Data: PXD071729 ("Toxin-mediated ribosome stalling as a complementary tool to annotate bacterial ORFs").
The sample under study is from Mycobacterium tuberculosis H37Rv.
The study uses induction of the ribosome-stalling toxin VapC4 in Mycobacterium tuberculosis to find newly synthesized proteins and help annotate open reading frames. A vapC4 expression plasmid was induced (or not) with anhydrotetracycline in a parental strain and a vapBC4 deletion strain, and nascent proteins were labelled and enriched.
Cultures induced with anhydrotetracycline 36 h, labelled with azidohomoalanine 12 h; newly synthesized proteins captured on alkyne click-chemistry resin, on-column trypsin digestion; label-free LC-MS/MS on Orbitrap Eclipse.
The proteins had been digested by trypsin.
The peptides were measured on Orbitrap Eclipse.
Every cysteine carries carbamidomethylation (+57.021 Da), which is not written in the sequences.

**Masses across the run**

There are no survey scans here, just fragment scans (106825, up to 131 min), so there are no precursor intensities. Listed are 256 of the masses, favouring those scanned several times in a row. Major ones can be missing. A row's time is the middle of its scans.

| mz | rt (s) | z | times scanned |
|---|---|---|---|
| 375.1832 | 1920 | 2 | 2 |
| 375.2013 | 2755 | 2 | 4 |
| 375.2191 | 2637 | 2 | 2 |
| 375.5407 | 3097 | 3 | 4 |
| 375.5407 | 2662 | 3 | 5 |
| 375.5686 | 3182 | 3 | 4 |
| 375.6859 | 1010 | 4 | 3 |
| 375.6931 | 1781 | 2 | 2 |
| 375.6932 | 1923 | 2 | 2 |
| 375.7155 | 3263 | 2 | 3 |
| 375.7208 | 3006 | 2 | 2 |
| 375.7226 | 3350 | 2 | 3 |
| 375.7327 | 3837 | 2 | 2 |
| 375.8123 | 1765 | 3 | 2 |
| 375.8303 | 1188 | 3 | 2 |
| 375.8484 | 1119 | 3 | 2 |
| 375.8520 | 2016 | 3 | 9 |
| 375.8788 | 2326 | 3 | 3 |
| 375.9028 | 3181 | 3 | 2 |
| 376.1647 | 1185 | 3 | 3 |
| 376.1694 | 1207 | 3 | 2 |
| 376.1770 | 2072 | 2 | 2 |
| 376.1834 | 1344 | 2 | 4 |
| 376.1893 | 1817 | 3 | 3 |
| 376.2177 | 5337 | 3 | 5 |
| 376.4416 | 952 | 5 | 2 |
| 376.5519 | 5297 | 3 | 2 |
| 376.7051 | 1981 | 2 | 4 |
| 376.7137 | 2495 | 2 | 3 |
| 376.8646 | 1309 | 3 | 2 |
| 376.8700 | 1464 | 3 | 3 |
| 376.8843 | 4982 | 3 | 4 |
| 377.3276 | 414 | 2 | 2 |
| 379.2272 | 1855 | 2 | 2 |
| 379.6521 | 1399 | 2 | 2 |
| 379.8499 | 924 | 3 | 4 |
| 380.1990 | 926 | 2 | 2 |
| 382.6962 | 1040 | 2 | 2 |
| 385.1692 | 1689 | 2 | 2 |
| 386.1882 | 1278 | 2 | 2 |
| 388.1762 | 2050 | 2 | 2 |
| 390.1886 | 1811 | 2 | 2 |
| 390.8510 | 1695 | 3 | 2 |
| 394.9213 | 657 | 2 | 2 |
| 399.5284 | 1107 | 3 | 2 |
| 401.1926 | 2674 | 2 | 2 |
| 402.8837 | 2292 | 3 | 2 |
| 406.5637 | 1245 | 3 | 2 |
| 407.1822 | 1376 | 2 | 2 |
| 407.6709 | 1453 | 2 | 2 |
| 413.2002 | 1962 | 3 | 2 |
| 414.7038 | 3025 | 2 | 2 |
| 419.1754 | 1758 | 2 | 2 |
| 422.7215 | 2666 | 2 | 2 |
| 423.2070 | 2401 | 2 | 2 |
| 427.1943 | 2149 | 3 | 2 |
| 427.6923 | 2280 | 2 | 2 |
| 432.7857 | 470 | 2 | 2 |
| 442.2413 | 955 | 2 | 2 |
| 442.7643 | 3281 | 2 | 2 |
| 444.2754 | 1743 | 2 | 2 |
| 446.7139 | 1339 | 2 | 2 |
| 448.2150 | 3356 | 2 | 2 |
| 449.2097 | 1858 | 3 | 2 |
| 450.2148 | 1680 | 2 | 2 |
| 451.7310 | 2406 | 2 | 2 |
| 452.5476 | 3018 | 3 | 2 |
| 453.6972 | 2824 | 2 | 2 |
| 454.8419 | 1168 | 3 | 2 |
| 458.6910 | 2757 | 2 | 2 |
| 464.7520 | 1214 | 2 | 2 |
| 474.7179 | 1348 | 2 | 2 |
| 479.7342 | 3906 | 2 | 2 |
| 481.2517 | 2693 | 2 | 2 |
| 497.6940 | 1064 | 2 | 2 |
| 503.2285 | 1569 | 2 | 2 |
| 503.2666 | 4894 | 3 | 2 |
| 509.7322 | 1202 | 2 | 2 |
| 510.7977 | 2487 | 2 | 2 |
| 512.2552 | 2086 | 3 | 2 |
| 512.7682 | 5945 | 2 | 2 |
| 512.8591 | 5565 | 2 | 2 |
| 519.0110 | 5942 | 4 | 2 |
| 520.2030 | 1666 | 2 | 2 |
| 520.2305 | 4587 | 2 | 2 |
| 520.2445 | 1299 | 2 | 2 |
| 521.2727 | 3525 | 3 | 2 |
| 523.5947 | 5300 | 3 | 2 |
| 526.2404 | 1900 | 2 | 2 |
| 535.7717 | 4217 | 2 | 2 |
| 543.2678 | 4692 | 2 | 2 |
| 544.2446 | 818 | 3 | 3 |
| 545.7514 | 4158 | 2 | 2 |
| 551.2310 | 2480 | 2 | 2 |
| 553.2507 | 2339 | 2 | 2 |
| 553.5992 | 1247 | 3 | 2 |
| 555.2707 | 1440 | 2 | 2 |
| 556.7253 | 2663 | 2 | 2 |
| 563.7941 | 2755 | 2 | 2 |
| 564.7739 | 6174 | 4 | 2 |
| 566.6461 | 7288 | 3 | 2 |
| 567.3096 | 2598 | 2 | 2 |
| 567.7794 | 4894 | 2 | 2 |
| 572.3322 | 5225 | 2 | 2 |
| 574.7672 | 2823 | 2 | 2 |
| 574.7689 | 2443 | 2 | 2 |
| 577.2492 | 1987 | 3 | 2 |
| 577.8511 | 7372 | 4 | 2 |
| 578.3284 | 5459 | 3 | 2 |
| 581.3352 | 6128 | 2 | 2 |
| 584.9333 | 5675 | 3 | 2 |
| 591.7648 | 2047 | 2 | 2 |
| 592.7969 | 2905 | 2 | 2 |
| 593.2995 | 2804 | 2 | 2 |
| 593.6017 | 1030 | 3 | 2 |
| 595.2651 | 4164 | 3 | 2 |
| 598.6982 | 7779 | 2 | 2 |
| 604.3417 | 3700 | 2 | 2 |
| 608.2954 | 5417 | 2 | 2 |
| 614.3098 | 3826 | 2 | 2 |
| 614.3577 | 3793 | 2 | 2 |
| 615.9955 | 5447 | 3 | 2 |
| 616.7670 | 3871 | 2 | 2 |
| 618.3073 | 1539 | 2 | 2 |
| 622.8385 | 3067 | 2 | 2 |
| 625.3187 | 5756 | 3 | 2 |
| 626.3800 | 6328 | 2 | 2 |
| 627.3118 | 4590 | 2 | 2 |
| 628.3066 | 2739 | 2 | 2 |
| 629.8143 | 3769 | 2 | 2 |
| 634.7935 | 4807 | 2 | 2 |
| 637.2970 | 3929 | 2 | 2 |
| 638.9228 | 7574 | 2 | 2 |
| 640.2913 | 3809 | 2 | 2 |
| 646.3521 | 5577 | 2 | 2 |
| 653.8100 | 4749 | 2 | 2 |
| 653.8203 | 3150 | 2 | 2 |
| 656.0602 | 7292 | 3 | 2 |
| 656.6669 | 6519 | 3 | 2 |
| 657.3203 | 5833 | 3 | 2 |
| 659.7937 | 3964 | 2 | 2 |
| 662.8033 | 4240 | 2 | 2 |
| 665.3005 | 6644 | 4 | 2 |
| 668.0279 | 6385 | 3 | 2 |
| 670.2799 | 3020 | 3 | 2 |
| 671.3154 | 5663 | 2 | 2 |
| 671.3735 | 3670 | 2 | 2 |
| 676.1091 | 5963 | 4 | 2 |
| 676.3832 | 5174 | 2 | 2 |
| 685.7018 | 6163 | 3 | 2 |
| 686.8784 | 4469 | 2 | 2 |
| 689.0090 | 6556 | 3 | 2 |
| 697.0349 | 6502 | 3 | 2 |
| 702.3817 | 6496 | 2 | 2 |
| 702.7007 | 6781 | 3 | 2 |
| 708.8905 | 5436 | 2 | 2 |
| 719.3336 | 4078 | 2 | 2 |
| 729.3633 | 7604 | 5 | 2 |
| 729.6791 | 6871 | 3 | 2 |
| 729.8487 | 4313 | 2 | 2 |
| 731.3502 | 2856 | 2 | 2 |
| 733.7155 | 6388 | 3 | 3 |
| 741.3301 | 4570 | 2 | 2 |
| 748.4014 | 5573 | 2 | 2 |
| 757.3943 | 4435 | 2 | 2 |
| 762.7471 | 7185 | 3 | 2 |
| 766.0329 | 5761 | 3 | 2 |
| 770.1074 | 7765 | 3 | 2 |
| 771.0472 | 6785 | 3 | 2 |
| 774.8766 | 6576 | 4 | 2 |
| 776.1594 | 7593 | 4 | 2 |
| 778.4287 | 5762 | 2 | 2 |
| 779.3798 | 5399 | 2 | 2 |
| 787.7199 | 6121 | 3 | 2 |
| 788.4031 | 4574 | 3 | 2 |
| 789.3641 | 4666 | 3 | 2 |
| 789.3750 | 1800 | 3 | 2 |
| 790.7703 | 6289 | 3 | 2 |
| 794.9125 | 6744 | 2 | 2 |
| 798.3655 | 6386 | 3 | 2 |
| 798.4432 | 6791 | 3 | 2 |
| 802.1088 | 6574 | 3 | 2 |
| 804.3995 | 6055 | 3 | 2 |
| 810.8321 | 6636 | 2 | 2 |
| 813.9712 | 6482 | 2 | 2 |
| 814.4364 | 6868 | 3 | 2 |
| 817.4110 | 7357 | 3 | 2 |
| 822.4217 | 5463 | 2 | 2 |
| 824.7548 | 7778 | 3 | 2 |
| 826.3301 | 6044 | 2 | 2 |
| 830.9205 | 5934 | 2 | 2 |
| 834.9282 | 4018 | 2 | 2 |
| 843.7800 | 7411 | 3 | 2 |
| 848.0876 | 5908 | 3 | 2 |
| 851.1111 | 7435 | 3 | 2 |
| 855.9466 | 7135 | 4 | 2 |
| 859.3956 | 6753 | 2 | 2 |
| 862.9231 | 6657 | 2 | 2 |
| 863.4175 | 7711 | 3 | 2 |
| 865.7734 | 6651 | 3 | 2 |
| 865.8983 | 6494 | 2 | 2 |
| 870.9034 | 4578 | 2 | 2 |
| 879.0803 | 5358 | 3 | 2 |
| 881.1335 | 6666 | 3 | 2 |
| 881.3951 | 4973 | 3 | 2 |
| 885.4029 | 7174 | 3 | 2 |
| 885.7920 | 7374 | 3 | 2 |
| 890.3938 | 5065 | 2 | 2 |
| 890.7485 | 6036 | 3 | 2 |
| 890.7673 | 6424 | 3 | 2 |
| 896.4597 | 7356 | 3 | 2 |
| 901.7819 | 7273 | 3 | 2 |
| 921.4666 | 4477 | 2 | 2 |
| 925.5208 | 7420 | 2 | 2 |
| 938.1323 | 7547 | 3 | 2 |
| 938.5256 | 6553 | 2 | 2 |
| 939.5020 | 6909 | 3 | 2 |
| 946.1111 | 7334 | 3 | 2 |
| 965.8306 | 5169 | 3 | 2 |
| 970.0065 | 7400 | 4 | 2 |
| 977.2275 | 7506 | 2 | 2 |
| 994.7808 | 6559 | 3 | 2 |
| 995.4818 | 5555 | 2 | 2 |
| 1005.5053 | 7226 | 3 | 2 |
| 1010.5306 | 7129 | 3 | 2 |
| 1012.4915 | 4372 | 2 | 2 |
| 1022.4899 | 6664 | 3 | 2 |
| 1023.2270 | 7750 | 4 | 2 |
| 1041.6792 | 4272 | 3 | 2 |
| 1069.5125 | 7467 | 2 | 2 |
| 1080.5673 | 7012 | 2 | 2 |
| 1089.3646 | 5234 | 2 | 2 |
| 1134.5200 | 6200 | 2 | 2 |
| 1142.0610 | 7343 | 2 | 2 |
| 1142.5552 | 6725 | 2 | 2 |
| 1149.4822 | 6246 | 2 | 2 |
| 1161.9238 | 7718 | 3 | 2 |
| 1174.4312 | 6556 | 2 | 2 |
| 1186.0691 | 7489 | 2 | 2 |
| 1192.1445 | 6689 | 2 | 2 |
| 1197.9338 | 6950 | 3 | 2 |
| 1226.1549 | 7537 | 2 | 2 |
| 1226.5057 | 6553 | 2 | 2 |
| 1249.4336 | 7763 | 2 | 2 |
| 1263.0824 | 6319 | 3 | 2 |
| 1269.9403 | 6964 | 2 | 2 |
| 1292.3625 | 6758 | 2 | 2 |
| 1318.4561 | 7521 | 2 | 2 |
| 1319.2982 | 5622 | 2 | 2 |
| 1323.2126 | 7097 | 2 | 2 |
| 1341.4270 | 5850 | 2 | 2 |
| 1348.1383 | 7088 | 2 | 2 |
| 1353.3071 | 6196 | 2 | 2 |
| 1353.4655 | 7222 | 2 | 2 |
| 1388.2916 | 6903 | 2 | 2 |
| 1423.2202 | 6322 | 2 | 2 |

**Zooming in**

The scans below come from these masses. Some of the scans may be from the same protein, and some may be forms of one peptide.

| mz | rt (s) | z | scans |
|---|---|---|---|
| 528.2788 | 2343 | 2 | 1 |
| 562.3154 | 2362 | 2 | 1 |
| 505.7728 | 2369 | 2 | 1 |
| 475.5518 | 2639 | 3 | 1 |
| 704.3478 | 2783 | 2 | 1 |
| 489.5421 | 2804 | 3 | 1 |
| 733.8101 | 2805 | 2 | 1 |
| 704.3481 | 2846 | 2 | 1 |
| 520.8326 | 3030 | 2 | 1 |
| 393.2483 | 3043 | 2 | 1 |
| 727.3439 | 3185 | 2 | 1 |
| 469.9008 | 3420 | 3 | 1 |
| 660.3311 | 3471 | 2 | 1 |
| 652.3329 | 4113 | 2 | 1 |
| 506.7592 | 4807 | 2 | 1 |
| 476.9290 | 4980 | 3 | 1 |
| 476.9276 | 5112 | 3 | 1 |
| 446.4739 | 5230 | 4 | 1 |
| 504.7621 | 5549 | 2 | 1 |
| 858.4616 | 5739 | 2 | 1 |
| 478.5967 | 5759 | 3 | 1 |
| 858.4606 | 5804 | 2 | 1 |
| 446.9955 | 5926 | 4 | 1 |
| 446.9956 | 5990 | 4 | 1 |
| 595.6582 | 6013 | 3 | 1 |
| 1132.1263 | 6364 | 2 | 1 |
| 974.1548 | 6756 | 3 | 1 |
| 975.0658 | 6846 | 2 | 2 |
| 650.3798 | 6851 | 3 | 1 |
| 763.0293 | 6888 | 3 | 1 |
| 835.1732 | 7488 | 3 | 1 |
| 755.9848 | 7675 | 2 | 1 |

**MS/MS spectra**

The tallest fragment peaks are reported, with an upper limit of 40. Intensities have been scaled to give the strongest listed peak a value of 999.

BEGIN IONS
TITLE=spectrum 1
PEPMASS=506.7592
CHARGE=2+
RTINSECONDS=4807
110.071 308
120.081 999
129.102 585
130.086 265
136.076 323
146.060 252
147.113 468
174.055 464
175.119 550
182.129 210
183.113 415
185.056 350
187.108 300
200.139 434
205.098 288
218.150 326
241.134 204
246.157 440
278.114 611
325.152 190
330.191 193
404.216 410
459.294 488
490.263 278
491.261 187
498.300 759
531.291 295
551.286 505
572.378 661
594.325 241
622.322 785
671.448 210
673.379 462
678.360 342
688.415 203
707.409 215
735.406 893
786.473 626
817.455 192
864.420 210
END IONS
Best match: SW[+3.9949]LAFGAEK
Posterior probability: 0.85
From: 5-methyltetrahydropteroyltriglutamate--homocysteine methyltransferase (metE, P9WK07)
Ion assignments: 147.113 = y1, 404.216 = y4, 551.286 = y5, 622.322 = y6, 735.406 = y7, 278.114 = b2, 129.102 = y1-H2O, 130.086 = y1-NH3, 120.081 = imm. F

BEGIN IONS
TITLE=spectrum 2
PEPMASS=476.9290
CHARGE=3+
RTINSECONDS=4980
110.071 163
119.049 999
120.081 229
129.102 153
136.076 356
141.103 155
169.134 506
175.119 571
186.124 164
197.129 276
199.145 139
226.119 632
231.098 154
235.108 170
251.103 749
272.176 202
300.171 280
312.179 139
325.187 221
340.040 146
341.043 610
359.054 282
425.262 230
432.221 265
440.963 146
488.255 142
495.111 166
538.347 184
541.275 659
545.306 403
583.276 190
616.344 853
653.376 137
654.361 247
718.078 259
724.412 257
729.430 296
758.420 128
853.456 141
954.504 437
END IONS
Best match: QEITEVIALQER
Posterior probability: 0.90
From: 5-methyltetrahydropteroyltriglutamate--homocysteine methyltransferase (metE, P9WK07)
Ion assignments: 175.119 = y1, 432.221 = y3, 545.306 = y4, 616.344 = y5, 729.430 = y6, 583.276 = b5-H2O
Probable second peptide in the scan: DYPVTEADILHR, 3+, precursor 476.91. Ions: 312.179 = y2, 425.262 = y3, 538.347 = y4, 653.376 = y5, 724.412 = y6, 853.456 = y7, 954.504 = y8

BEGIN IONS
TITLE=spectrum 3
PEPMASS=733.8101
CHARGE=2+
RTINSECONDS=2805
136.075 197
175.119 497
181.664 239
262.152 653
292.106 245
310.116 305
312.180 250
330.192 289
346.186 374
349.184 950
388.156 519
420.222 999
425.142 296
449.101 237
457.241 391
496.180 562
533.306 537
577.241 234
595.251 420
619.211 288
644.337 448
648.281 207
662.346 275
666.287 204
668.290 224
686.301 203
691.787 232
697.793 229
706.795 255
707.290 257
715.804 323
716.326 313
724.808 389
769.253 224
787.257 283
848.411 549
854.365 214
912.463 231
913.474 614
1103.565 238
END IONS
Best match: DGHDAVADEIASSR with an aluminium ion in place of three protons (+23.958 Da) (unlocalised)
Posterior probability: 0.90
From: 5-methyltetrahydropteroyltriglutamate--homocysteine methyltransferase (metE, P9WK07)
Ion assignments: 175.119 = y1, 262.152 = y2, 349.184 = y3, 420.222 = y4, 533.306 = y5, 662.346 = y6, 848.411 = y8, 310.116 = b3, 449.101 = b4, 619.211 = b6, 644.337 = y6-H2O, 292.106 = b3-H2O, 787.257 = b8-H2O, 724.808 = precursor-H2O++

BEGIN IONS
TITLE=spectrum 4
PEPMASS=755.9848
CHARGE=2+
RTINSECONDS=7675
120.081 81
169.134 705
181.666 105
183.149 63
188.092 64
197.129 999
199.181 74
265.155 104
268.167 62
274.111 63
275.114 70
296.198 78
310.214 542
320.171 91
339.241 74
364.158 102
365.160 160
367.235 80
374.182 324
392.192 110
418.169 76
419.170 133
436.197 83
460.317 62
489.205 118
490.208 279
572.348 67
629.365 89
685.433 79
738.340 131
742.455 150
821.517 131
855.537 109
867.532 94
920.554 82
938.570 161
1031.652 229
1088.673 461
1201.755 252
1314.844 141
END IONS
Best match: PVIIGPITFLLLSK
Posterior probability: 0.99
From: 5-methyltetrahydropteroyltriglutamate--homocysteine methyltransferase (metE, P9WK07)
Ion assignments: 460.317 = y4, 821.517 = y7, 1031.652 = y9, 1088.673 = y10, 1201.755 = y11, 1314.844 = y12, 197.129 = b2, 310.214 = b3, 938.570 = b9, 920.554 = b9-H2O, 169.134 = a2, 268.167 = int. IGP, 572.348 = int. PITFL, 685.433 = int. PITFLL, 120.081 = imm. F

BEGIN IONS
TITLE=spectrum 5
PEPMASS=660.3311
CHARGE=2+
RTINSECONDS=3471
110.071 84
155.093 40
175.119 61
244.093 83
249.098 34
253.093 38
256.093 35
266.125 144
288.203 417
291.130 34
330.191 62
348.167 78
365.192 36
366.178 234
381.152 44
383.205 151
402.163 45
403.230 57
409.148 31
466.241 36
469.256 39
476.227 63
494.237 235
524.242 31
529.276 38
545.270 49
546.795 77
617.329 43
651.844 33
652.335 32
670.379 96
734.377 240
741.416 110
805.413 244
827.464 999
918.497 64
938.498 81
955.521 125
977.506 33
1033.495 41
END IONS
Best match: GTDQIAPLEM[+15.9949]TK
Posterior probability: 0.90
From: 5-methyltetrahydropteroyltriglutamate--homocysteine methyltransferase (metE, P9WK07)
Ion assignments: 524.242 = y4, 734.377 = y6, 805.413 = y7, 918.497 = y8, 402.163 = b4, 670.379 = y6-CH4SO, 741.416 = y7-CH4SO, 256.093 = b3-H2O
Probable second peptide in the scan: LDHQPIVDDIR, 2+, precursor 660.85. Ions: 175.119 = y1, 288.203 = y2, 366.178 = b3, 403.230 = y3, 494.237 = b4, 617.329 = y5, 827.464 = y7, 955.521 = y8, 1033.495 = b9

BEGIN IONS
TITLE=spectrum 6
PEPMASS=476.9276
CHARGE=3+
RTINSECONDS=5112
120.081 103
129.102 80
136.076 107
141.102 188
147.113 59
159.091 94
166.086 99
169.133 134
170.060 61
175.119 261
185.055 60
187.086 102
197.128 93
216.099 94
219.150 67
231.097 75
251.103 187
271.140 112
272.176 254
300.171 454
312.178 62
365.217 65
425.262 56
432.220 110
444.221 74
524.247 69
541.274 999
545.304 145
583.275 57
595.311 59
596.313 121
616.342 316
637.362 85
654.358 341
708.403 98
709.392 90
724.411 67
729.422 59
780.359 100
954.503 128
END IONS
The same precursor as scan 2, but 2 min later. Recurring here: scan 2's y1, y3, y4, y5 and y6.
Best match: QEITEVIALQER
Posterior probability: 0.90
From: 5-methyltetrahydropteroyltriglutamate--homocysteine methyltransferase (metE, P9WK07)
Ion assignments: 175.119 = y1, 432.220 = y3, 545.304 = y4, 616.342 = y5, 729.422 = y6, 365.217 = y6++, 583.275 = b5-H2O

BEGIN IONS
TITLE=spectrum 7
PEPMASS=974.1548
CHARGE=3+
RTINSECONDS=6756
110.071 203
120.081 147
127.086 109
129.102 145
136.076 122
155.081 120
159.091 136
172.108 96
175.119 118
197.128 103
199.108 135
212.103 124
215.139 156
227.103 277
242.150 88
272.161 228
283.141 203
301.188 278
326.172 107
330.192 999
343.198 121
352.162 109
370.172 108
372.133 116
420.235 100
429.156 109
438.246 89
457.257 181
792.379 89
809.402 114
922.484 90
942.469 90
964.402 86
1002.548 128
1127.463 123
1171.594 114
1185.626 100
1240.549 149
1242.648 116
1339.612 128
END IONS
Best match: WFDTNYHYLVPEIGPSTTFTLHPGK
Posterior probability: 0.90
From: 5-methyltetrahydropteroyltriglutamate--homocysteine methyltransferase (metE, P9WK07)
Ion assignments: 301.188 = y3, 438.246 = y4, 1185.626 = y11, 1242.648 = y12, 964.402 = b7, 1127.463 = b8, 1240.549 = b9, 1339.612 = b10, 129.102 = y1-H2O, 420.235 = y4-H2O, 326.172 = int. VPE, 110.071 = imm. H, 120.081 = imm. F, 136.076 = imm. Y, 159.091 = imm. W

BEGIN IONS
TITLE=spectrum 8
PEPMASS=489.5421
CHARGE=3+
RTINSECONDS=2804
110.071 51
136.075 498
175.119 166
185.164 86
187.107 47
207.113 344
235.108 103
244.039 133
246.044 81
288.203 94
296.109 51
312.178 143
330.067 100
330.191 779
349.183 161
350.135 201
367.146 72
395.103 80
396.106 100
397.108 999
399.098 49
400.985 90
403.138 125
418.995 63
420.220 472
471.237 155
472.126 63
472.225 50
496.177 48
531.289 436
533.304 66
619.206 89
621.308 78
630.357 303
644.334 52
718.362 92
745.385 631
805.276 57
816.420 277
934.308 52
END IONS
Best match: DGHDAVADEIASSR with an aluminium ion in place of three protons (+23.958 Da) (unlocalised)
Posterior probability: 0.40
From: 5-methyltetrahydropteroyltriglutamate--homocysteine methyltransferase (metE, P9WK07), if the peptide is right
Ion assignments: 175.119 = y1, 349.183 = y3, 420.220 = y4, 533.304 = y5, 619.206 = b6, 805.276 = b8, 403.138 = b8++, 934.308 = b9, 644.334 = y6-H2O, 110.071 = imm. H

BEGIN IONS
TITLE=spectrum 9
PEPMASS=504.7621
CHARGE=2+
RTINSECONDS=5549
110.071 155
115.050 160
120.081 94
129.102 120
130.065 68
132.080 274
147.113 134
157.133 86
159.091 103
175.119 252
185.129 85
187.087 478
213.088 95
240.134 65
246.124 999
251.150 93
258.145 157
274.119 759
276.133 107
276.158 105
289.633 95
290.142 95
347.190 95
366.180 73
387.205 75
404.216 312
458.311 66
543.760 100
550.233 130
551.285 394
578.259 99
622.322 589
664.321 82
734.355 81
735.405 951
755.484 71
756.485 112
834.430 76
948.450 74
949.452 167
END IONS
Compared with scan 1, the neutral mass is about 3.99 Da lighter. Shared peaks include scan 1's y1, y4, y5, y6 and y7. Moved by the same mass: that scan's b2 to 274.119.
Best match: SWLAFGAEK
Posterior probability: 0.99
From: 5-methyltetrahydropteroyltriglutamate--homocysteine methyltransferase (metE, P9WK07)
Ion assignments: 147.113 = y1, 276.158 = y2, 347.190 = y3, 404.216 = y4, 551.285 = y5, 622.322 = y6, 735.405 = y7, 274.119 = b2, 387.205 = b3, 129.102 = y1-H2O, 258.145 = y2-H2O, 246.124 = a2, 157.133 = int. LA-CO, 185.129 = int. LA, 276.133 = int. AFG, 120.081 = imm. F, 159.091 = imm. W

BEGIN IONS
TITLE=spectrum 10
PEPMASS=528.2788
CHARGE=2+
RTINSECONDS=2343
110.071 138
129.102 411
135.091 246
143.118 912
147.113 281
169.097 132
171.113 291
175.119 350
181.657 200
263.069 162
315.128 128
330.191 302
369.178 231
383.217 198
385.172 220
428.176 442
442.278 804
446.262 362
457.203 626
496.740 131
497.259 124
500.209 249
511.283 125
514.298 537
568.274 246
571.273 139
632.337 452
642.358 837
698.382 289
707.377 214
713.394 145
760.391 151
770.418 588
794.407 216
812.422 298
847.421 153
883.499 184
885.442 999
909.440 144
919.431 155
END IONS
Best match: AVDGAGAPIER
Posterior probability: 0.99
From: 5-methyltetrahydropteroyltriglutamate--homocysteine methyltransferase (metE, P9WK07)
Ion assignments: 175.119 = y1, 514.298 = y4, 642.358 = y6, 713.394 = y7, 770.418 = y8, 885.442 = y9, 171.113 = b2, 143.118 = a2

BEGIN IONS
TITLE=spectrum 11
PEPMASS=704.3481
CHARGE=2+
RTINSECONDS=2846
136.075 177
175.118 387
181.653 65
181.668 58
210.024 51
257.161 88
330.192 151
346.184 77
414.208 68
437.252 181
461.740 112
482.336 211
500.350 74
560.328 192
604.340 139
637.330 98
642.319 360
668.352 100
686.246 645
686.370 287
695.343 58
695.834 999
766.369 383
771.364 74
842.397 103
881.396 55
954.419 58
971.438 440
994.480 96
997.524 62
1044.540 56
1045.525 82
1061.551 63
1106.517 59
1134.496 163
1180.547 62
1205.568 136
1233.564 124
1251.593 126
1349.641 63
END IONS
Best match: RAGEIDEAEYVR
Posterior probability: 0.99
From: 5-methyltetrahydropteroyltriglutamate--homocysteine methyltransferase (metE, P9WK07)
Ion assignments: 175.118 = y1, 437.252 = y3, 637.330 = y5, 766.369 = y6, 881.396 = y7, 994.480 = y8, 1180.547 = y10, 1251.593 = y11, 414.208 = b4, 642.319 = b6, 771.364 = b7, 842.397 = b8, 971.438 = b9, 1134.496 = b10, 1233.564 = b11, 257.161 = y2-NH3, 954.419 = b9-NH3, 1205.568 = a11, 695.343 = precursor-H2O++, 695.834 = precursor-NH3++, 136.075 = imm. Y

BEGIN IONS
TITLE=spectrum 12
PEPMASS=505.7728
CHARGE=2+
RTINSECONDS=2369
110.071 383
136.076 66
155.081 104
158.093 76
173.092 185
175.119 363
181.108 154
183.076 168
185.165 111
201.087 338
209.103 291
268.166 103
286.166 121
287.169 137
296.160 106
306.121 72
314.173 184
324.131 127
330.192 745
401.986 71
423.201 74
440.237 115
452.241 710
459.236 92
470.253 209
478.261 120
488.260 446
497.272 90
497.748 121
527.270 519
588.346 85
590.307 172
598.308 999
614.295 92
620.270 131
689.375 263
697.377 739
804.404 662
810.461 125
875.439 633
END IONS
Best match: EAIVASGAHR
Posterior probability: 0.99
From: 5-methyltetrahydropteroyltriglutamate--homocysteine methyltransferase (metE, P9WK07)
Ion assignments: 175.119 = y1, 440.237 = y4, 527.270 = y5, 598.308 = y6, 697.377 = y7, 810.461 = y8, 201.087 = b2, 314.173 = b3, 158.093 = y1-NH3, 183.076 = b2-H2O, 296.160 = b3-H2O, 173.092 = a2, 181.108 = int. AH-CO, 209.103 = int. AH, 110.071 = imm. H

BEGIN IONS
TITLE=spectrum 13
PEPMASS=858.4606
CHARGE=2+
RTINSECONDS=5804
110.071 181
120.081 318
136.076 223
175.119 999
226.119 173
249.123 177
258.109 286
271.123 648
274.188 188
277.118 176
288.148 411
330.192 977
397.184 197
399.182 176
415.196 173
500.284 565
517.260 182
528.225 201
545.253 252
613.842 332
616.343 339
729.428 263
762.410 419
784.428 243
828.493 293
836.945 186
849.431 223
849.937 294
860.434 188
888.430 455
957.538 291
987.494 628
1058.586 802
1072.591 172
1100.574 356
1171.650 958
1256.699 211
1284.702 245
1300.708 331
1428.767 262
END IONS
Against scan 2, this peptide measures about 287.14 Da heavier. Recurring here: that scan's y1, y5 and y6.
Best match: MRQEITEVIALQER
Posterior probability: 0.99
From: 5-methyltetrahydropteroyltriglutamate--homocysteine methyltransferase (metE, P9WK07)
Ion assignments: 175.119 = y1, 616.343 = y5, 729.428 = y6, 828.493 = y7, 957.538 = y8, 1058.586 = y9, 1171.650 = y10, 1300.708 = y11, 1428.767 = y12, 288.148 = b2, 545.253 = b4, 888.430 = b7, 987.494 = b8, 1100.574 = b9, 1284.702 = b11, 415.196 = y3-NH3, 784.428 = y13-NH3++, 271.123 = b2-NH3, 399.182 = b3-NH3, 528.225 = b4-NH3, 762.410 = b13-H2O++, 860.434 = a7, 1256.699 = a11, 849.937 = precursor-NH3++, 258.109 = int. QE

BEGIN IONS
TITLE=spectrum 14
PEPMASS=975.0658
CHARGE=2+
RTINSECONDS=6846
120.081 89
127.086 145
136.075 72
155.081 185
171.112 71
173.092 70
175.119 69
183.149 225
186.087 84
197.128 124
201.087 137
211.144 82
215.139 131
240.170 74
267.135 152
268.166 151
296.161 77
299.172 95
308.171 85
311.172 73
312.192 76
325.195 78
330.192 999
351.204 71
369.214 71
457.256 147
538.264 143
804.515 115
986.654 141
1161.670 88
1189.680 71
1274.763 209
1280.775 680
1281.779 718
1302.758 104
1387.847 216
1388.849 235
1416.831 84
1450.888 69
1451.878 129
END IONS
Best match: EALGQGIPARPVIIGPITF
Posterior probability: 0.90
From: 5-methyltetrahydropteroyltriglutamate--homocysteine methyltransferase (metE, P9WK07)
Ion assignments: 267.135 = y2, 1280.775 = y12, 1450.888 = y14, 201.087 = b2, 1189.680 = b12, 1302.758 = b13, 296.161 = b3-H2O, 538.264 = b6-H2O, 173.092 = a2, 1161.670 = a12, 1274.763 = a13, 268.166 = int. GIP, 299.172 = int. LGQ, 312.192 = int. PIT, 369.214 = int. GPIT, 120.081 = imm. F, 1281.779 = y12 isotope

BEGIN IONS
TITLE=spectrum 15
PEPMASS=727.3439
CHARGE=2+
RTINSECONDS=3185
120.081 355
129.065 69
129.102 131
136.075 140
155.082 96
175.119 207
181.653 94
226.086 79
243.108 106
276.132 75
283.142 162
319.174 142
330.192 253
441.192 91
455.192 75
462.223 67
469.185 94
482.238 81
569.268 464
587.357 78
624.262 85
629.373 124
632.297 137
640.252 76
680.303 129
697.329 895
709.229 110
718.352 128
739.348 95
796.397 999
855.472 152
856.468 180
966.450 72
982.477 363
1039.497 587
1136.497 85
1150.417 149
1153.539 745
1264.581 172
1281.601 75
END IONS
Best match: ATQNGWVQSYGSR
Posterior probability: 0.99
From: 5-methyltetrahydropteroyltriglutamate--homocysteine methyltransferase (metE, P9WK07)
Ion assignments: 175.119 = y1, 319.174 = y3, 482.238 = y4, 569.268 = y5, 697.329 = y6, 796.397 = y7, 982.477 = y8, 1039.497 = y9, 1153.539 = y10, 1281.601 = y11, 680.303 = y6-NH3, 1264.581 = y11-NH3, 632.297 = y11-H2O++, 155.082 = b2-H2O, 283.142 = b3-H2O, 455.192 = b5-NH3, 739.348 = b7-H2O, 243.108 = int. QN, 136.075 = imm. Y

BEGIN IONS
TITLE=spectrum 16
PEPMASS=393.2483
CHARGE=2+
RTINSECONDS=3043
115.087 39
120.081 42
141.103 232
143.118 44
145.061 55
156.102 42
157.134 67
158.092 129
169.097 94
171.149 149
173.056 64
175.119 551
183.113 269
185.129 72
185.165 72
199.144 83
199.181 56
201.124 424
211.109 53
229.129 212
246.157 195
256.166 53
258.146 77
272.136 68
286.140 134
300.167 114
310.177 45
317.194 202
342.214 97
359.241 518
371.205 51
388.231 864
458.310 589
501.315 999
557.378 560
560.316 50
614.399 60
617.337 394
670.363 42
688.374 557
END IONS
Best match: EVVVLAR
Posterior probability: 0.99
From: 5-methyltetrahydropteroyltriglutamate--homocysteine methyltransferase (metE, P9WK07)
Ion assignments: 175.119 = y1, 246.157 = y2, 359.241 = y3, 458.310 = y4, 557.378 = y5, 158.092 = y1-NH3, 229.129 = y2-NH3, 342.214 = y3-NH3, 211.109 = b2-H2O, 310.177 = b3-H2O, 201.124 = a2, 157.134 = int. LA-CO, 171.149 = int. VV-CO, 185.129 = int. LA, 199.144 = int. VV

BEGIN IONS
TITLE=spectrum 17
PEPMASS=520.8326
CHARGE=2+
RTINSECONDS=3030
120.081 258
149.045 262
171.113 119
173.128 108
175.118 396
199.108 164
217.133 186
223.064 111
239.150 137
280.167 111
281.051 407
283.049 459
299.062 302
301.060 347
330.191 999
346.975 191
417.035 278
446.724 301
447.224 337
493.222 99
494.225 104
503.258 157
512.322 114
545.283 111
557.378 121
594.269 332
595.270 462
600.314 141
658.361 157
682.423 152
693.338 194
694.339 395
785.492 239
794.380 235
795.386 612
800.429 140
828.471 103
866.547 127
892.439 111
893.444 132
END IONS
Best match: VREVVVLAR
Posterior probability: 0.90
From: 5-methyltetrahydropteroyltriglutamate--homocysteine methyltransferase (metE, P9WK07)
Ion assignments: 175.118 = y1, 557.378 = y5, 785.492 = y7, 682.423 = b6, 866.547 = b8, 239.150 = b2-NH3, 512.322 = precursor-NH3++
Probable second peptide in the scan: FPTVTASCR, 2+, precursor 519.76. Ions: 493.222 = y4, 594.269 = y5, 693.338 = y6, 794.380 = y7

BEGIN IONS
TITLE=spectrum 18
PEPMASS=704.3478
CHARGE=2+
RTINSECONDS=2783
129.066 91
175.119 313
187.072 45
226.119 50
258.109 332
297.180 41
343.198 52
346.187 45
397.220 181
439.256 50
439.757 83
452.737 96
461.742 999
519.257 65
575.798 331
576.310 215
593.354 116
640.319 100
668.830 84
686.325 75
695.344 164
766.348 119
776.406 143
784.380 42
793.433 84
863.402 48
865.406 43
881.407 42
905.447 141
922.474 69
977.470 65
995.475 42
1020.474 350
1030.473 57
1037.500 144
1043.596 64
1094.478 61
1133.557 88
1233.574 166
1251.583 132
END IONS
Best match: AGEIDEAEYVRR
Posterior probability: 0.99
From: 5-methyltetrahydropteroyltriglutamate--homocysteine methyltransferase (metE, P9WK07)
Ion assignments: 175.119 = y1, 593.354 = y4, 793.433 = y6, 397.220 = y6++, 922.474 = y7, 461.742 = y7++, 1037.500 = y8, 519.257 = y8++, 575.798 = y9++, 640.319 = y10++, 668.830 = y11++, 129.066 = b2, 258.109 = b3, 1233.574 = b11, 776.406 = y6-NH3, 905.447 = y7-NH3, 452.737 = y7-H2O++, 1020.474 = y8-NH3, 1133.557 = y9-NH3, 695.344 = precursor-H2O++, 187.072 = int. GE

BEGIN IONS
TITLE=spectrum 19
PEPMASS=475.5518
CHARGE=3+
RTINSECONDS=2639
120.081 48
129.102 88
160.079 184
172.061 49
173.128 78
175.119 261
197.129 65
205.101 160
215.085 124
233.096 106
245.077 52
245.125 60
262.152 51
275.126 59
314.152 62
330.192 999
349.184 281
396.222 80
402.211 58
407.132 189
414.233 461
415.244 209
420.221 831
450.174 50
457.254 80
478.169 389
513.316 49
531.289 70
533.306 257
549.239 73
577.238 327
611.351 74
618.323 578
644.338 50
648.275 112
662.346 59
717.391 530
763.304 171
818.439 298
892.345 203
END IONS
Best match: DGHD[-18.0106]AVADEIASSR
Posterior probability: 0.45
Lower-ranked matches: D[-18.0106]GHDAVADEIASSR (prob. 0.40)
From: 5-methyltetrahydropteroyltriglutamate--homocysteine methyltransferase (metE, P9WK07)
Ion assignments, taking the likeliest candidate: 175.119 = y1, 262.152 = y2, 349.184 = y3, 420.221 = y4, 533.306 = y5, 662.346 = y6, 407.132 = b4, 478.169 = b5, 577.238 = b6, 648.275 = b7, 763.304 = b8, 892.345 = b9, 245.125 = y2-NH3, 402.211 = y4-H2O, 644.338 = y6-H2O, 450.174 = a5, 549.239 = a6, 245.077 = int. DE

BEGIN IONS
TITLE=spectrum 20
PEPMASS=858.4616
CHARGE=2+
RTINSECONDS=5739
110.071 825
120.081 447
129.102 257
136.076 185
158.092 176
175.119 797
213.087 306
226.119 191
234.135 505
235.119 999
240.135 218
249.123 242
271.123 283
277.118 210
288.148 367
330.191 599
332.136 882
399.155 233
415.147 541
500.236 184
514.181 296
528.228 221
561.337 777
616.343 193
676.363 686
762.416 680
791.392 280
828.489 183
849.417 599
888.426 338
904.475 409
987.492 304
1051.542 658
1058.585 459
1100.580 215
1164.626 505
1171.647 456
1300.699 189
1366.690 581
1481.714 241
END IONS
Same precursor as scan 13. Shared peaks include that scan's b8, b9, y1, y5, y7, y9, y10 and y11.
Best match: MRQEITEVIALQER
Posterior probability: 0.99
From: 5-methyltetrahydropteroyltriglutamate--homocysteine methyltransferase (metE, P9WK07)
Ion assignments: 175.119 = y1, 616.343 = y5, 828.489 = y7, 1058.585 = y9, 1171.647 = y10, 1300.699 = y11, 288.148 = b2, 888.426 = b7, 987.492 = b8, 1100.580 = b9, 158.092 = y1-NH3, 271.123 = b2-NH3, 528.228 = b4-NH3
Probable second peptide in the scan: HPDSDIFLDDVTVSR, 2+, precursor 858.42. Ions: 235.119 = b2, 561.337 = y5, 676.363 = y6, 791.392 = y7, 904.475 = y8, 1051.542 = y9, 1164.626 = y10, 1366.690 = y12, 1481.714 = y13

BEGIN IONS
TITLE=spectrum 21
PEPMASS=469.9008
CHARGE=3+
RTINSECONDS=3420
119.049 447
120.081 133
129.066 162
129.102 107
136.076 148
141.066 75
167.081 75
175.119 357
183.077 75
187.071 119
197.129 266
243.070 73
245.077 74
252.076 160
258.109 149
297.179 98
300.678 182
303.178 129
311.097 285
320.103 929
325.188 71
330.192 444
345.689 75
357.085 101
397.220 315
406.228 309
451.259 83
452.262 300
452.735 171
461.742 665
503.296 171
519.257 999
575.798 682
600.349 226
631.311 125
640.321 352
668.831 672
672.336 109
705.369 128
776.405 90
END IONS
Same neutral mass as scan 18, in a different charge state, but 11 min later. Recurring here: that scan's b3, y1, y6++, y7++, y8++, y9++, y10++ and y11++.
Best match: AGEIDEAEYVRR
Posterior probability: 0.99
From: 5-methyltetrahydropteroyltriglutamate--homocysteine methyltransferase (metE, P9WK07)
Ion assignments: 175.119 = y1, 297.179 = y4++, 397.220 = y6++, 461.742 = y7++, 519.257 = y8++, 575.798 = y9++, 640.321 = y10++, 668.831 = y11++, 129.066 = b2, 258.109 = b3, 705.369 = y5-NH3, 776.405 = y6-NH3, 452.735 = y7-H2O++, 631.311 = y10-H2O++, 187.071 = int. GE, 245.077 = int. DE, 136.076 = imm. Y

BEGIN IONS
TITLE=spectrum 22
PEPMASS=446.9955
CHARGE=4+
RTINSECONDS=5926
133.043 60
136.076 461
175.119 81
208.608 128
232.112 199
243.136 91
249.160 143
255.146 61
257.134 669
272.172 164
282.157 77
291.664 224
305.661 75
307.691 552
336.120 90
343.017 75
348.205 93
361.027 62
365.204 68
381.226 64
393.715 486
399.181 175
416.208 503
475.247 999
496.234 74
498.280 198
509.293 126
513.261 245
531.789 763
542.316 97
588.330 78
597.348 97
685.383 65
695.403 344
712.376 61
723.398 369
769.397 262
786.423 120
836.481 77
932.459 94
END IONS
Best match: CVRPPILYGDVSRPR
Posterior probability: 0.99
From: 5-methyltetrahydropteroyltriglutamate--homocysteine methyltransferase (metE, P9WK07)
Ion assignments: 175.119 = y1, 272.172 = y2, 307.691 = y5++, 365.204 = y6++, 786.423 = y7, 393.715 = y7++, 475.247 = y8++, 531.789 = y9++, 588.330 = y10++, 685.383 = y12++, 509.293 = y13+++, 542.316 = y14+++, 416.208 = b3, 208.608 = b3++, 513.261 = b4, 257.134 = b4++, 305.661 = b5++, 723.398 = b6, 836.481 = b7, 255.146 = y2-NH3, 498.280 = y4-NH3, 597.348 = y5-NH3, 712.376 = y6-NH3, 769.397 = y7-NH3, 932.459 = y8-NH3, 399.181 = b3-NH3, 496.234 = b4-NH3, 133.043 = a1, 232.112 = a2, 695.403 = a6, 336.120 = int. YGD, 136.076 = imm. Y

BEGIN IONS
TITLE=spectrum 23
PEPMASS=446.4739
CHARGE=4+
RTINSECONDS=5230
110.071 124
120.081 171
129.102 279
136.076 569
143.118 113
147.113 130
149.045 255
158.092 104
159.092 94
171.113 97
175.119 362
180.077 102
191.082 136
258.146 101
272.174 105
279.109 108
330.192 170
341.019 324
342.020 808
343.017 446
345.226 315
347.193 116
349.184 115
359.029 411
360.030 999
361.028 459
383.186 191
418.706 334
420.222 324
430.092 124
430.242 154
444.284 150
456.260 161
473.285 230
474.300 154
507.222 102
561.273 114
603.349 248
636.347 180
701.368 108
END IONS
Relative to scan 3, the neutral mass is about 316.26 Da heavier. Shared peaks include scan 3's y1, y3 and y4.
Best match: ALRDGHDAVADEIASSR
Posterior probability: 0.90
From: 5-methyltetrahydropteroyltriglutamate--homocysteine methyltransferase (metE, P9WK07)
Ion assignments: 175.119 = y1, 349.184 = y3, 420.222 = y4, 456.260 = b4, 383.186 = b7++, 418.706 = b8++, 561.273 = b11++, 158.092 = y1-NH3, 110.071 = imm. H
Probable second peptide in the scan: KIEIGCYQGLR, 3+, precursor 446.24. Ions: 345.226 = y3, 473.285 = y4, 636.347 = y5, 701.368 = b6

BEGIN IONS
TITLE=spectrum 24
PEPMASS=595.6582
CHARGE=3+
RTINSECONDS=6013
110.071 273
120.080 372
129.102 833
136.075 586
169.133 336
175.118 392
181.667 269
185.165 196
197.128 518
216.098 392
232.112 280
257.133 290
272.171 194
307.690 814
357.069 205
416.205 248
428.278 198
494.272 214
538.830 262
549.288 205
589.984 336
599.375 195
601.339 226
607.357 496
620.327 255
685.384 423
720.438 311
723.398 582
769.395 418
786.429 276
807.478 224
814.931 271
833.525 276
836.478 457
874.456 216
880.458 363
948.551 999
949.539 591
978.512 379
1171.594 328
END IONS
The same neutral mass as scan 22, at another charge. The peaks in common include that scan's b4++, b6, b7, y1, y2, y5++, y7 and y12++.
Best match: CVRPPILYGDVSRPR
Posterior probability: 0.99
From: 5-methyltetrahydropteroyltriglutamate--homocysteine methyltransferase (metE, P9WK07)
Ion assignments: 175.118 = y1, 272.171 = y2, 428.278 = y3, 307.690 = y5++, 786.429 = y7, 685.384 = y12++, 416.205 = b3, 257.133 = b4++, 723.398 = b6, 836.478 = b7, 1171.594 = b10, 769.395 = y7-NH3, 232.112 = a2, 589.984 = precursor-NH3+++, 136.075 = imm. Y

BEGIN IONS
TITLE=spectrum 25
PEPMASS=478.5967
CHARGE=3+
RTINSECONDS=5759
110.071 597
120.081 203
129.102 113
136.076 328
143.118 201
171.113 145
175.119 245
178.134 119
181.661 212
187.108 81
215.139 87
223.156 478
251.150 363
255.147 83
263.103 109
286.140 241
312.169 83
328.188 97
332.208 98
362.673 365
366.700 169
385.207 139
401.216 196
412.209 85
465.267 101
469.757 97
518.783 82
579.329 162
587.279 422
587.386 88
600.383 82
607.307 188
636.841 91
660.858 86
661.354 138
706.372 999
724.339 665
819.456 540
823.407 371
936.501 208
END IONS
Best match: LGLDVLVHGEPER
Posterior probability: 0.99
From: 5-methyltetrahydropteroyltriglutamate--homocysteine methyltransferase (metE, P9WK07)
Ion assignments: 175.119 = y1, 401.216 = y3, 587.279 = y5, 724.339 = y6, 362.673 = y6++, 823.407 = y7, 412.209 = y7++, 936.501 = y8, 660.858 = y12++, 171.113 = b2, 143.118 = a2, 286.140 = int. GLD, 328.188 = int. LDV, 385.207 = int. GLDV, 110.071 = imm. H, 661.354 = y12++ isotope

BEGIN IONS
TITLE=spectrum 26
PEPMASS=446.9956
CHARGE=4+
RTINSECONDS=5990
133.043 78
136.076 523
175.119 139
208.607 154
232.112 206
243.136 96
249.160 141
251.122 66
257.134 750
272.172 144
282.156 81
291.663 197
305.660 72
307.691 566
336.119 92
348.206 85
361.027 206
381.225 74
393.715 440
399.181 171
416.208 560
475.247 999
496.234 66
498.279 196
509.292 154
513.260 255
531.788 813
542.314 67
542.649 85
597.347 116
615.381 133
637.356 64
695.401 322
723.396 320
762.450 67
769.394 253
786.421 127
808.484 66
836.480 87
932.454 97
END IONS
Same precursor as scan 22. Shared peaks include scan 22's y2, y5++, y7, y7++, y8++, y9++, y13+++ and y14+++.
Best match: CVRPPILYGDVSRPR
Posterior probability: 0.99
From: 5-methyltetrahydropteroyltriglutamate--homocysteine methyltransferase (metE, P9WK07)
Ion assignments: 175.119 = y1, 272.172 = y2, 307.691 = y5++, 786.421 = y7, 393.715 = y7++, 475.247 = y8++, 531.788 = y9++, 509.292 = y13+++, 542.314 = y14+++, 416.208 = b3, 208.607 = b3++, 513.260 = b4, 257.134 = b4++, 305.660 = b5++, 723.396 = b6, 836.480 = b7, 498.279 = y4-NH3, 597.347 = y5-NH3, 769.394 = y7-NH3, 932.454 = y8-NH3, 399.181 = b3-NH3, 496.234 = b4-NH3, 133.043 = a1, 232.112 = a2, 695.401 = a6, 808.484 = a7, 336.119 = int. YGD, 136.076 = imm. Y, 542.649 = y14+++ isotope

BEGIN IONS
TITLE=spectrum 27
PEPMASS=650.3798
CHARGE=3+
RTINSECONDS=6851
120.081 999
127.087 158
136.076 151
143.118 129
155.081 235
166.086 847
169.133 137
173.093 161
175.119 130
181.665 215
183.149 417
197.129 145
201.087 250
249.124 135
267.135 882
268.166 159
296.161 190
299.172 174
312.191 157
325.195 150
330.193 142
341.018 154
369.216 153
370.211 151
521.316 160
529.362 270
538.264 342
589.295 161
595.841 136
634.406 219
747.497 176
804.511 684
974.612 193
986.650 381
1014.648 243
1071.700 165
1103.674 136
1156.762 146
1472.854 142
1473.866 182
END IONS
Best match: EALGQGIPARPVIIGPITF
Posterior probability: 0.60
From: 5-methyltetrahydropteroyltriglutamate--homocysteine methyltransferase (metE, P9WK07), if the peptide is right
Ion assignments: 166.086 = y1, 267.135 = y2, 201.087 = b2, 1472.854 = b15, 249.124 = y2-H2O, 296.161 = b3-H2O, 538.264 = b6-H2O, 173.093 = a2, 268.166 = int. GIP, 299.172 = int. LGQ, 312.191 = int. PIT, 369.216 = int. GPIT, 370.211 = int. ALGQ, 521.316 = int. PARPV, 634.406 = int. PARPVI, 120.081 = imm. F, 1473.866 = b15 isotope

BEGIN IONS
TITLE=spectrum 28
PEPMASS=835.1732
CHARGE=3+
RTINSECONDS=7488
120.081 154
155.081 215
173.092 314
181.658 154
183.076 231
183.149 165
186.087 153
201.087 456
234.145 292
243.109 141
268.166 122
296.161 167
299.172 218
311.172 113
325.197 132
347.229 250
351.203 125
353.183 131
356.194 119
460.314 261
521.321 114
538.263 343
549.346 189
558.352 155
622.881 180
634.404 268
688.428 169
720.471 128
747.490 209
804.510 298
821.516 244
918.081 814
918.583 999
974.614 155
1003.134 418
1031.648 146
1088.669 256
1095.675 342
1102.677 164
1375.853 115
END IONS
Against scan 4, the neutral mass is about 992.54 Da heavier. Shared peaks include scan 4's y4, y7, y9 and y10.
Best match: EALGQGIPARPVIIGPITFLLLSK
Posterior probability: 0.99
From: 5-methyltetrahydropteroyltriglutamate--homocysteine methyltransferase (metE, P9WK07)
Ion assignments: 234.145 = y2, 347.229 = y3, 460.314 = y4, 720.471 = y6, 821.516 = y7, 1031.648 = y9, 1088.669 = y10, 918.081 = y17++, 974.614 = y18++, 1003.134 = y19++, 1095.675 = y21++, 201.087 = b2, 183.076 = b2-H2O, 296.161 = b3-H2O, 353.183 = b4-H2O, 538.263 = b6-H2O, 173.092 = a2, 155.081 = int. GP, 186.087 = int. GQ, 243.109 = int. GQG, 268.166 = int. GIP, 299.172 = int. LGQ, 325.197 = int. PAR, 356.194 = int. LGQG, 521.321 = int. PARPV, 634.404 = int. PARPVI, 120.081 = imm. F, 918.583 = y17++ isotope

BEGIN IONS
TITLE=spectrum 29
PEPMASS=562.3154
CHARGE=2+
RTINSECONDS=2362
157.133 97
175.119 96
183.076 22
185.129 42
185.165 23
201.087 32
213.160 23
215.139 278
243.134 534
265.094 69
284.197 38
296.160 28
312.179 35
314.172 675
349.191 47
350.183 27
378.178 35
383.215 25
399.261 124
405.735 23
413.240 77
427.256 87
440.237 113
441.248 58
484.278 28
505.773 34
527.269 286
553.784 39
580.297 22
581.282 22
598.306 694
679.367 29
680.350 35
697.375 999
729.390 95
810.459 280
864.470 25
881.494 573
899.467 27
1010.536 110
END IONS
Relative to scan 12, this peptide measures about 113.09 Da heavier. The peaks in common include that scan's y1, y4, y5, y6, y7 and y8. Moved by the same mass: scan 12's b2 to 314.172 (b3 here), b3 to 427.256 (b4 here).
Best match: IEAIVASGAHR
Posterior probability: 0.99
From: 5-methyltetrahydropteroyltriglutamate--homocysteine methyltransferase (metE, P9WK07)
Ion assignments: 175.119 = y1, 312.179 = y2, 383.215 = y3, 440.237 = y4, 527.269 = y5, 598.306 = y6, 697.375 = y7, 349.191 = y7++, 810.459 = y8, 405.735 = y8++, 881.494 = y9, 441.248 = y9++, 1010.536 = y10, 505.773 = y10++, 243.134 = b2, 314.172 = b3, 427.256 = b4, 580.297 = y6-H2O, 581.282 = y6-NH3, 679.367 = y7-H2O, 680.350 = y7-NH3, 864.470 = y9-NH3, 296.160 = b3-H2O, 215.139 = a2, 399.261 = a4, 157.133 = int. AI-CO, 183.076 = int. EA-H2O, 185.129 = int. AI, 185.165 = int. IV-CO, 201.087 = int. EA, 213.160 = int. IV, 284.197 = int. AIV, 413.240 = int. EAIV

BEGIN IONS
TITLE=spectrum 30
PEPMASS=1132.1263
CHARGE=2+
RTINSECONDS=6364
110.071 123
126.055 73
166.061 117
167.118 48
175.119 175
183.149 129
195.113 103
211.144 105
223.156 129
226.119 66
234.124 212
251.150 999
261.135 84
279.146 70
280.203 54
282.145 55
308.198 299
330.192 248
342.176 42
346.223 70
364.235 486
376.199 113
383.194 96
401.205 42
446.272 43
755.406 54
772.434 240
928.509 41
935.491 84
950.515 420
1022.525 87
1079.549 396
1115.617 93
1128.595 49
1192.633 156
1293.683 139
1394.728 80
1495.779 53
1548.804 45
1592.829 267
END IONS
Best match: LHLPPLPTTTIGSYPQTSAIR
Posterior probability: 0.99
From: 5-methyltetrahydropteroyltriglutamate--homocysteine methyltransferase (metE, P9WK07)
Ion assignments: 175.119 = y1, 446.272 = y4, 772.434 = y7, 935.491 = y8, 1022.525 = y9, 1079.549 = y10, 1192.633 = y11, 1293.683 = y12, 1394.728 = y13, 1495.779 = y14, 1592.829 = y15, 950.515 = y18++, 251.150 = b2, 364.235 = b3, 755.406 = y7-NH3, 346.223 = b3-H2O, 223.156 = a2, 167.118 = int. PP-CO, 183.149 = int. LP-CO, 195.113 = int. PP, 211.144 = int. LP, 226.119 = int. PQ, 308.198 = int. LPP, 401.205 = int. PTTT, 110.071 = imm. H

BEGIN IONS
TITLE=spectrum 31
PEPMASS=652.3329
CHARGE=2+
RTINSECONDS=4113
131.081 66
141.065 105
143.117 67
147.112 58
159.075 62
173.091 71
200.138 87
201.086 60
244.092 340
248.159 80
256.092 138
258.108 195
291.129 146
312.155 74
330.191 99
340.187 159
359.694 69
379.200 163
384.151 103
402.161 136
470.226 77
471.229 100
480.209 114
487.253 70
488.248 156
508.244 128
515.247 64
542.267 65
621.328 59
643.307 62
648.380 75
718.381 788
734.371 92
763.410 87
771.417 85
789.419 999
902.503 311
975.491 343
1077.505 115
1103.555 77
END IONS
Against scan 5, this peptide measures about 16.00 Da lighter. Recurring here: that scan's b4. Shifted by that mass: scan 5's y4 to 508.244, y6 to 718.381, y7 to 789.419, y8 to 902.503.
Best match: GTDQIAPLEMTK
Posterior probability: 0.99
From: 5-methyltetrahydropteroyltriglutamate--homocysteine methyltransferase (metE, P9WK07)
Ion assignments: 147.112 = y1, 248.159 = y2, 379.200 = y3, 508.244 = y4, 621.328 = y5, 718.381 = y6, 359.694 = y6++, 789.419 = y7, 902.503 = y8, 159.075 = b2, 402.161 = b4, 515.247 = b5, 141.065 = b2-H2O, 256.092 = b3-H2O, 384.151 = b4-H2O, 131.081 = a2, 487.253 = a5, 244.092 = int. DQ, 340.187 = int. PLE, 471.229 = int. PLEM

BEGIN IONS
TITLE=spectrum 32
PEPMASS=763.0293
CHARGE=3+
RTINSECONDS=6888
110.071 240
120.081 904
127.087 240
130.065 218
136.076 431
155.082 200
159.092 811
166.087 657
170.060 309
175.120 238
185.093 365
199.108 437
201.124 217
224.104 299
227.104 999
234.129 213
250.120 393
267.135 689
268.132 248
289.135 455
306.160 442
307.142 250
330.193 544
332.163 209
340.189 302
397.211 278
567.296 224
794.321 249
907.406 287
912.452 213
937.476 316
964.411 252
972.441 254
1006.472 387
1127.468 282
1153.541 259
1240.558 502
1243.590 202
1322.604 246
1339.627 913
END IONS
Relative to scan 7, this peptide measures about 633.38 Da lighter. Shared peaks include scan 7's b7, b8, b9 and b10.
Best match: WFDTNYHYLVPEIGPSTTF
Posterior probability: 0.90
From: 5-methyltetrahydropteroyltriglutamate--homocysteine methyltransferase (metE, P9WK07)
Ion assignments: 166.087 = y1, 267.135 = y2, 964.411 = b7, 1127.468 = b8, 1240.558 = b9, 1339.627 = b10, 1322.604 = b10-NH3, 306.160 = a2, 127.087 = int. GP-CO, 155.082 = int. GP, 185.093 = int. PS, 199.108 = int. PE-CO, 227.104 = int. PE, 340.189 = int. PEI, 397.211 = int. PEIG, 110.071 = imm. H, 120.081 = imm. F, 136.076 = imm. Y, 159.092 = imm. W

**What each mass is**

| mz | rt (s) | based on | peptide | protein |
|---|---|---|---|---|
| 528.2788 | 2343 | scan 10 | AVDGAGAPIER | metE |
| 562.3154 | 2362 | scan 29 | IEAIVASGAHR | metE |
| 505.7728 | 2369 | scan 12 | EAIVASGAHR | metE |
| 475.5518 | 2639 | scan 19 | DGHD[-18.0106]AVADEIASSR (site uncertain) | metE |
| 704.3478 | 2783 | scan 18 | AGEIDEAEYVRR | metE |
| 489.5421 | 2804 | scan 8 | DGHDAVADEIASSR and an aluminium ion in place of three protons (+23.958 Da), position not fixed by the fragments (only a guess) | metE, if the peptide is right |
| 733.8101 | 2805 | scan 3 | DGHDAVADEIASSR with an aluminium ion in place of three protons (+23.958 Da); the site is not settled | metE |
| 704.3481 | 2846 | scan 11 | RAGEIDEAEYVR | metE |
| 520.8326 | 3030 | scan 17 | VREVVVLAR | metE |
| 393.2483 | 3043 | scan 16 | EVVVLAR | metE |
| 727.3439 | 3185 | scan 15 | ATQNGWVQSYGSR | metE |
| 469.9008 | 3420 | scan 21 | AGEIDEAEYVRR | metE |
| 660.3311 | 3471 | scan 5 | GTDQIAPLEM[+15.9949]TK | metE |
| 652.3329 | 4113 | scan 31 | GTDQIAPLEMTK | metE |
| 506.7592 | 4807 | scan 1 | SW[+3.9949]LAFGAEK | metE |
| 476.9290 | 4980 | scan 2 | QEITEVIALQER | metE |
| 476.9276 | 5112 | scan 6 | QEITEVIALQER | metE |
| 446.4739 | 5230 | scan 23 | ALRDGHDAVADEIASSR | metE |
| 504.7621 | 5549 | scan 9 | SWLAFGAEK | metE |
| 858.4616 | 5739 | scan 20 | MRQEITEVIALQER | metE |
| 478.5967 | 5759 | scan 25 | LGLDVLVHGEPER | metE |
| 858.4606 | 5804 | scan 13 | MRQEITEVIALQER | metE |
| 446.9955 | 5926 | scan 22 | CVRPPILYGDVSRPR | metE |
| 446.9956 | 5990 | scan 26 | CVRPPILYGDVSRPR | metE |
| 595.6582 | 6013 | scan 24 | CVRPPILYGDVSRPR | metE |
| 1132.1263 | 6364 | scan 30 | LHLPPLPTTTIGSYPQTSAIR | metE |
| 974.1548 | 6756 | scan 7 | WFDTNYHYLVPEIGPSTTFTLHPGK | metE |
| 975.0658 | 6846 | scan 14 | EALGQGIPARPVIIGPITF | metE |
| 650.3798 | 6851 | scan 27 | EALGQGIPARPVIIGPITF (uncertain) | metE, if the peptide is right |
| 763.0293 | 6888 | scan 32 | WFDTNYHYLVPEIGPSTTF | metE |
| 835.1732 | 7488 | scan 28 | EALGQGIPARPVIIGPITFLLLSK | metE |
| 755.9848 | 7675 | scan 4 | PVIIGPITFLLLSK | metE |

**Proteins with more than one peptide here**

- Scans 1, 2, 3, 4, 5, 6, 7, 9, 10, 11, 12, 13, 14, 15, 16, 17, 18, 19, 20, 21, 22, 23, 24, 25, 26, 28, 29, 30, 31 and 32: 22 peptides of 5-methyltetrahydropteroyltriglutamate--homocysteine methyltransferase (metE, P9WK07). These scans cover residues 107-143, 150-184, 348-382, 403-413, 427-447, 454-493 and 509-536 of its 759 residues. Scans 8 and 27 may belong here too.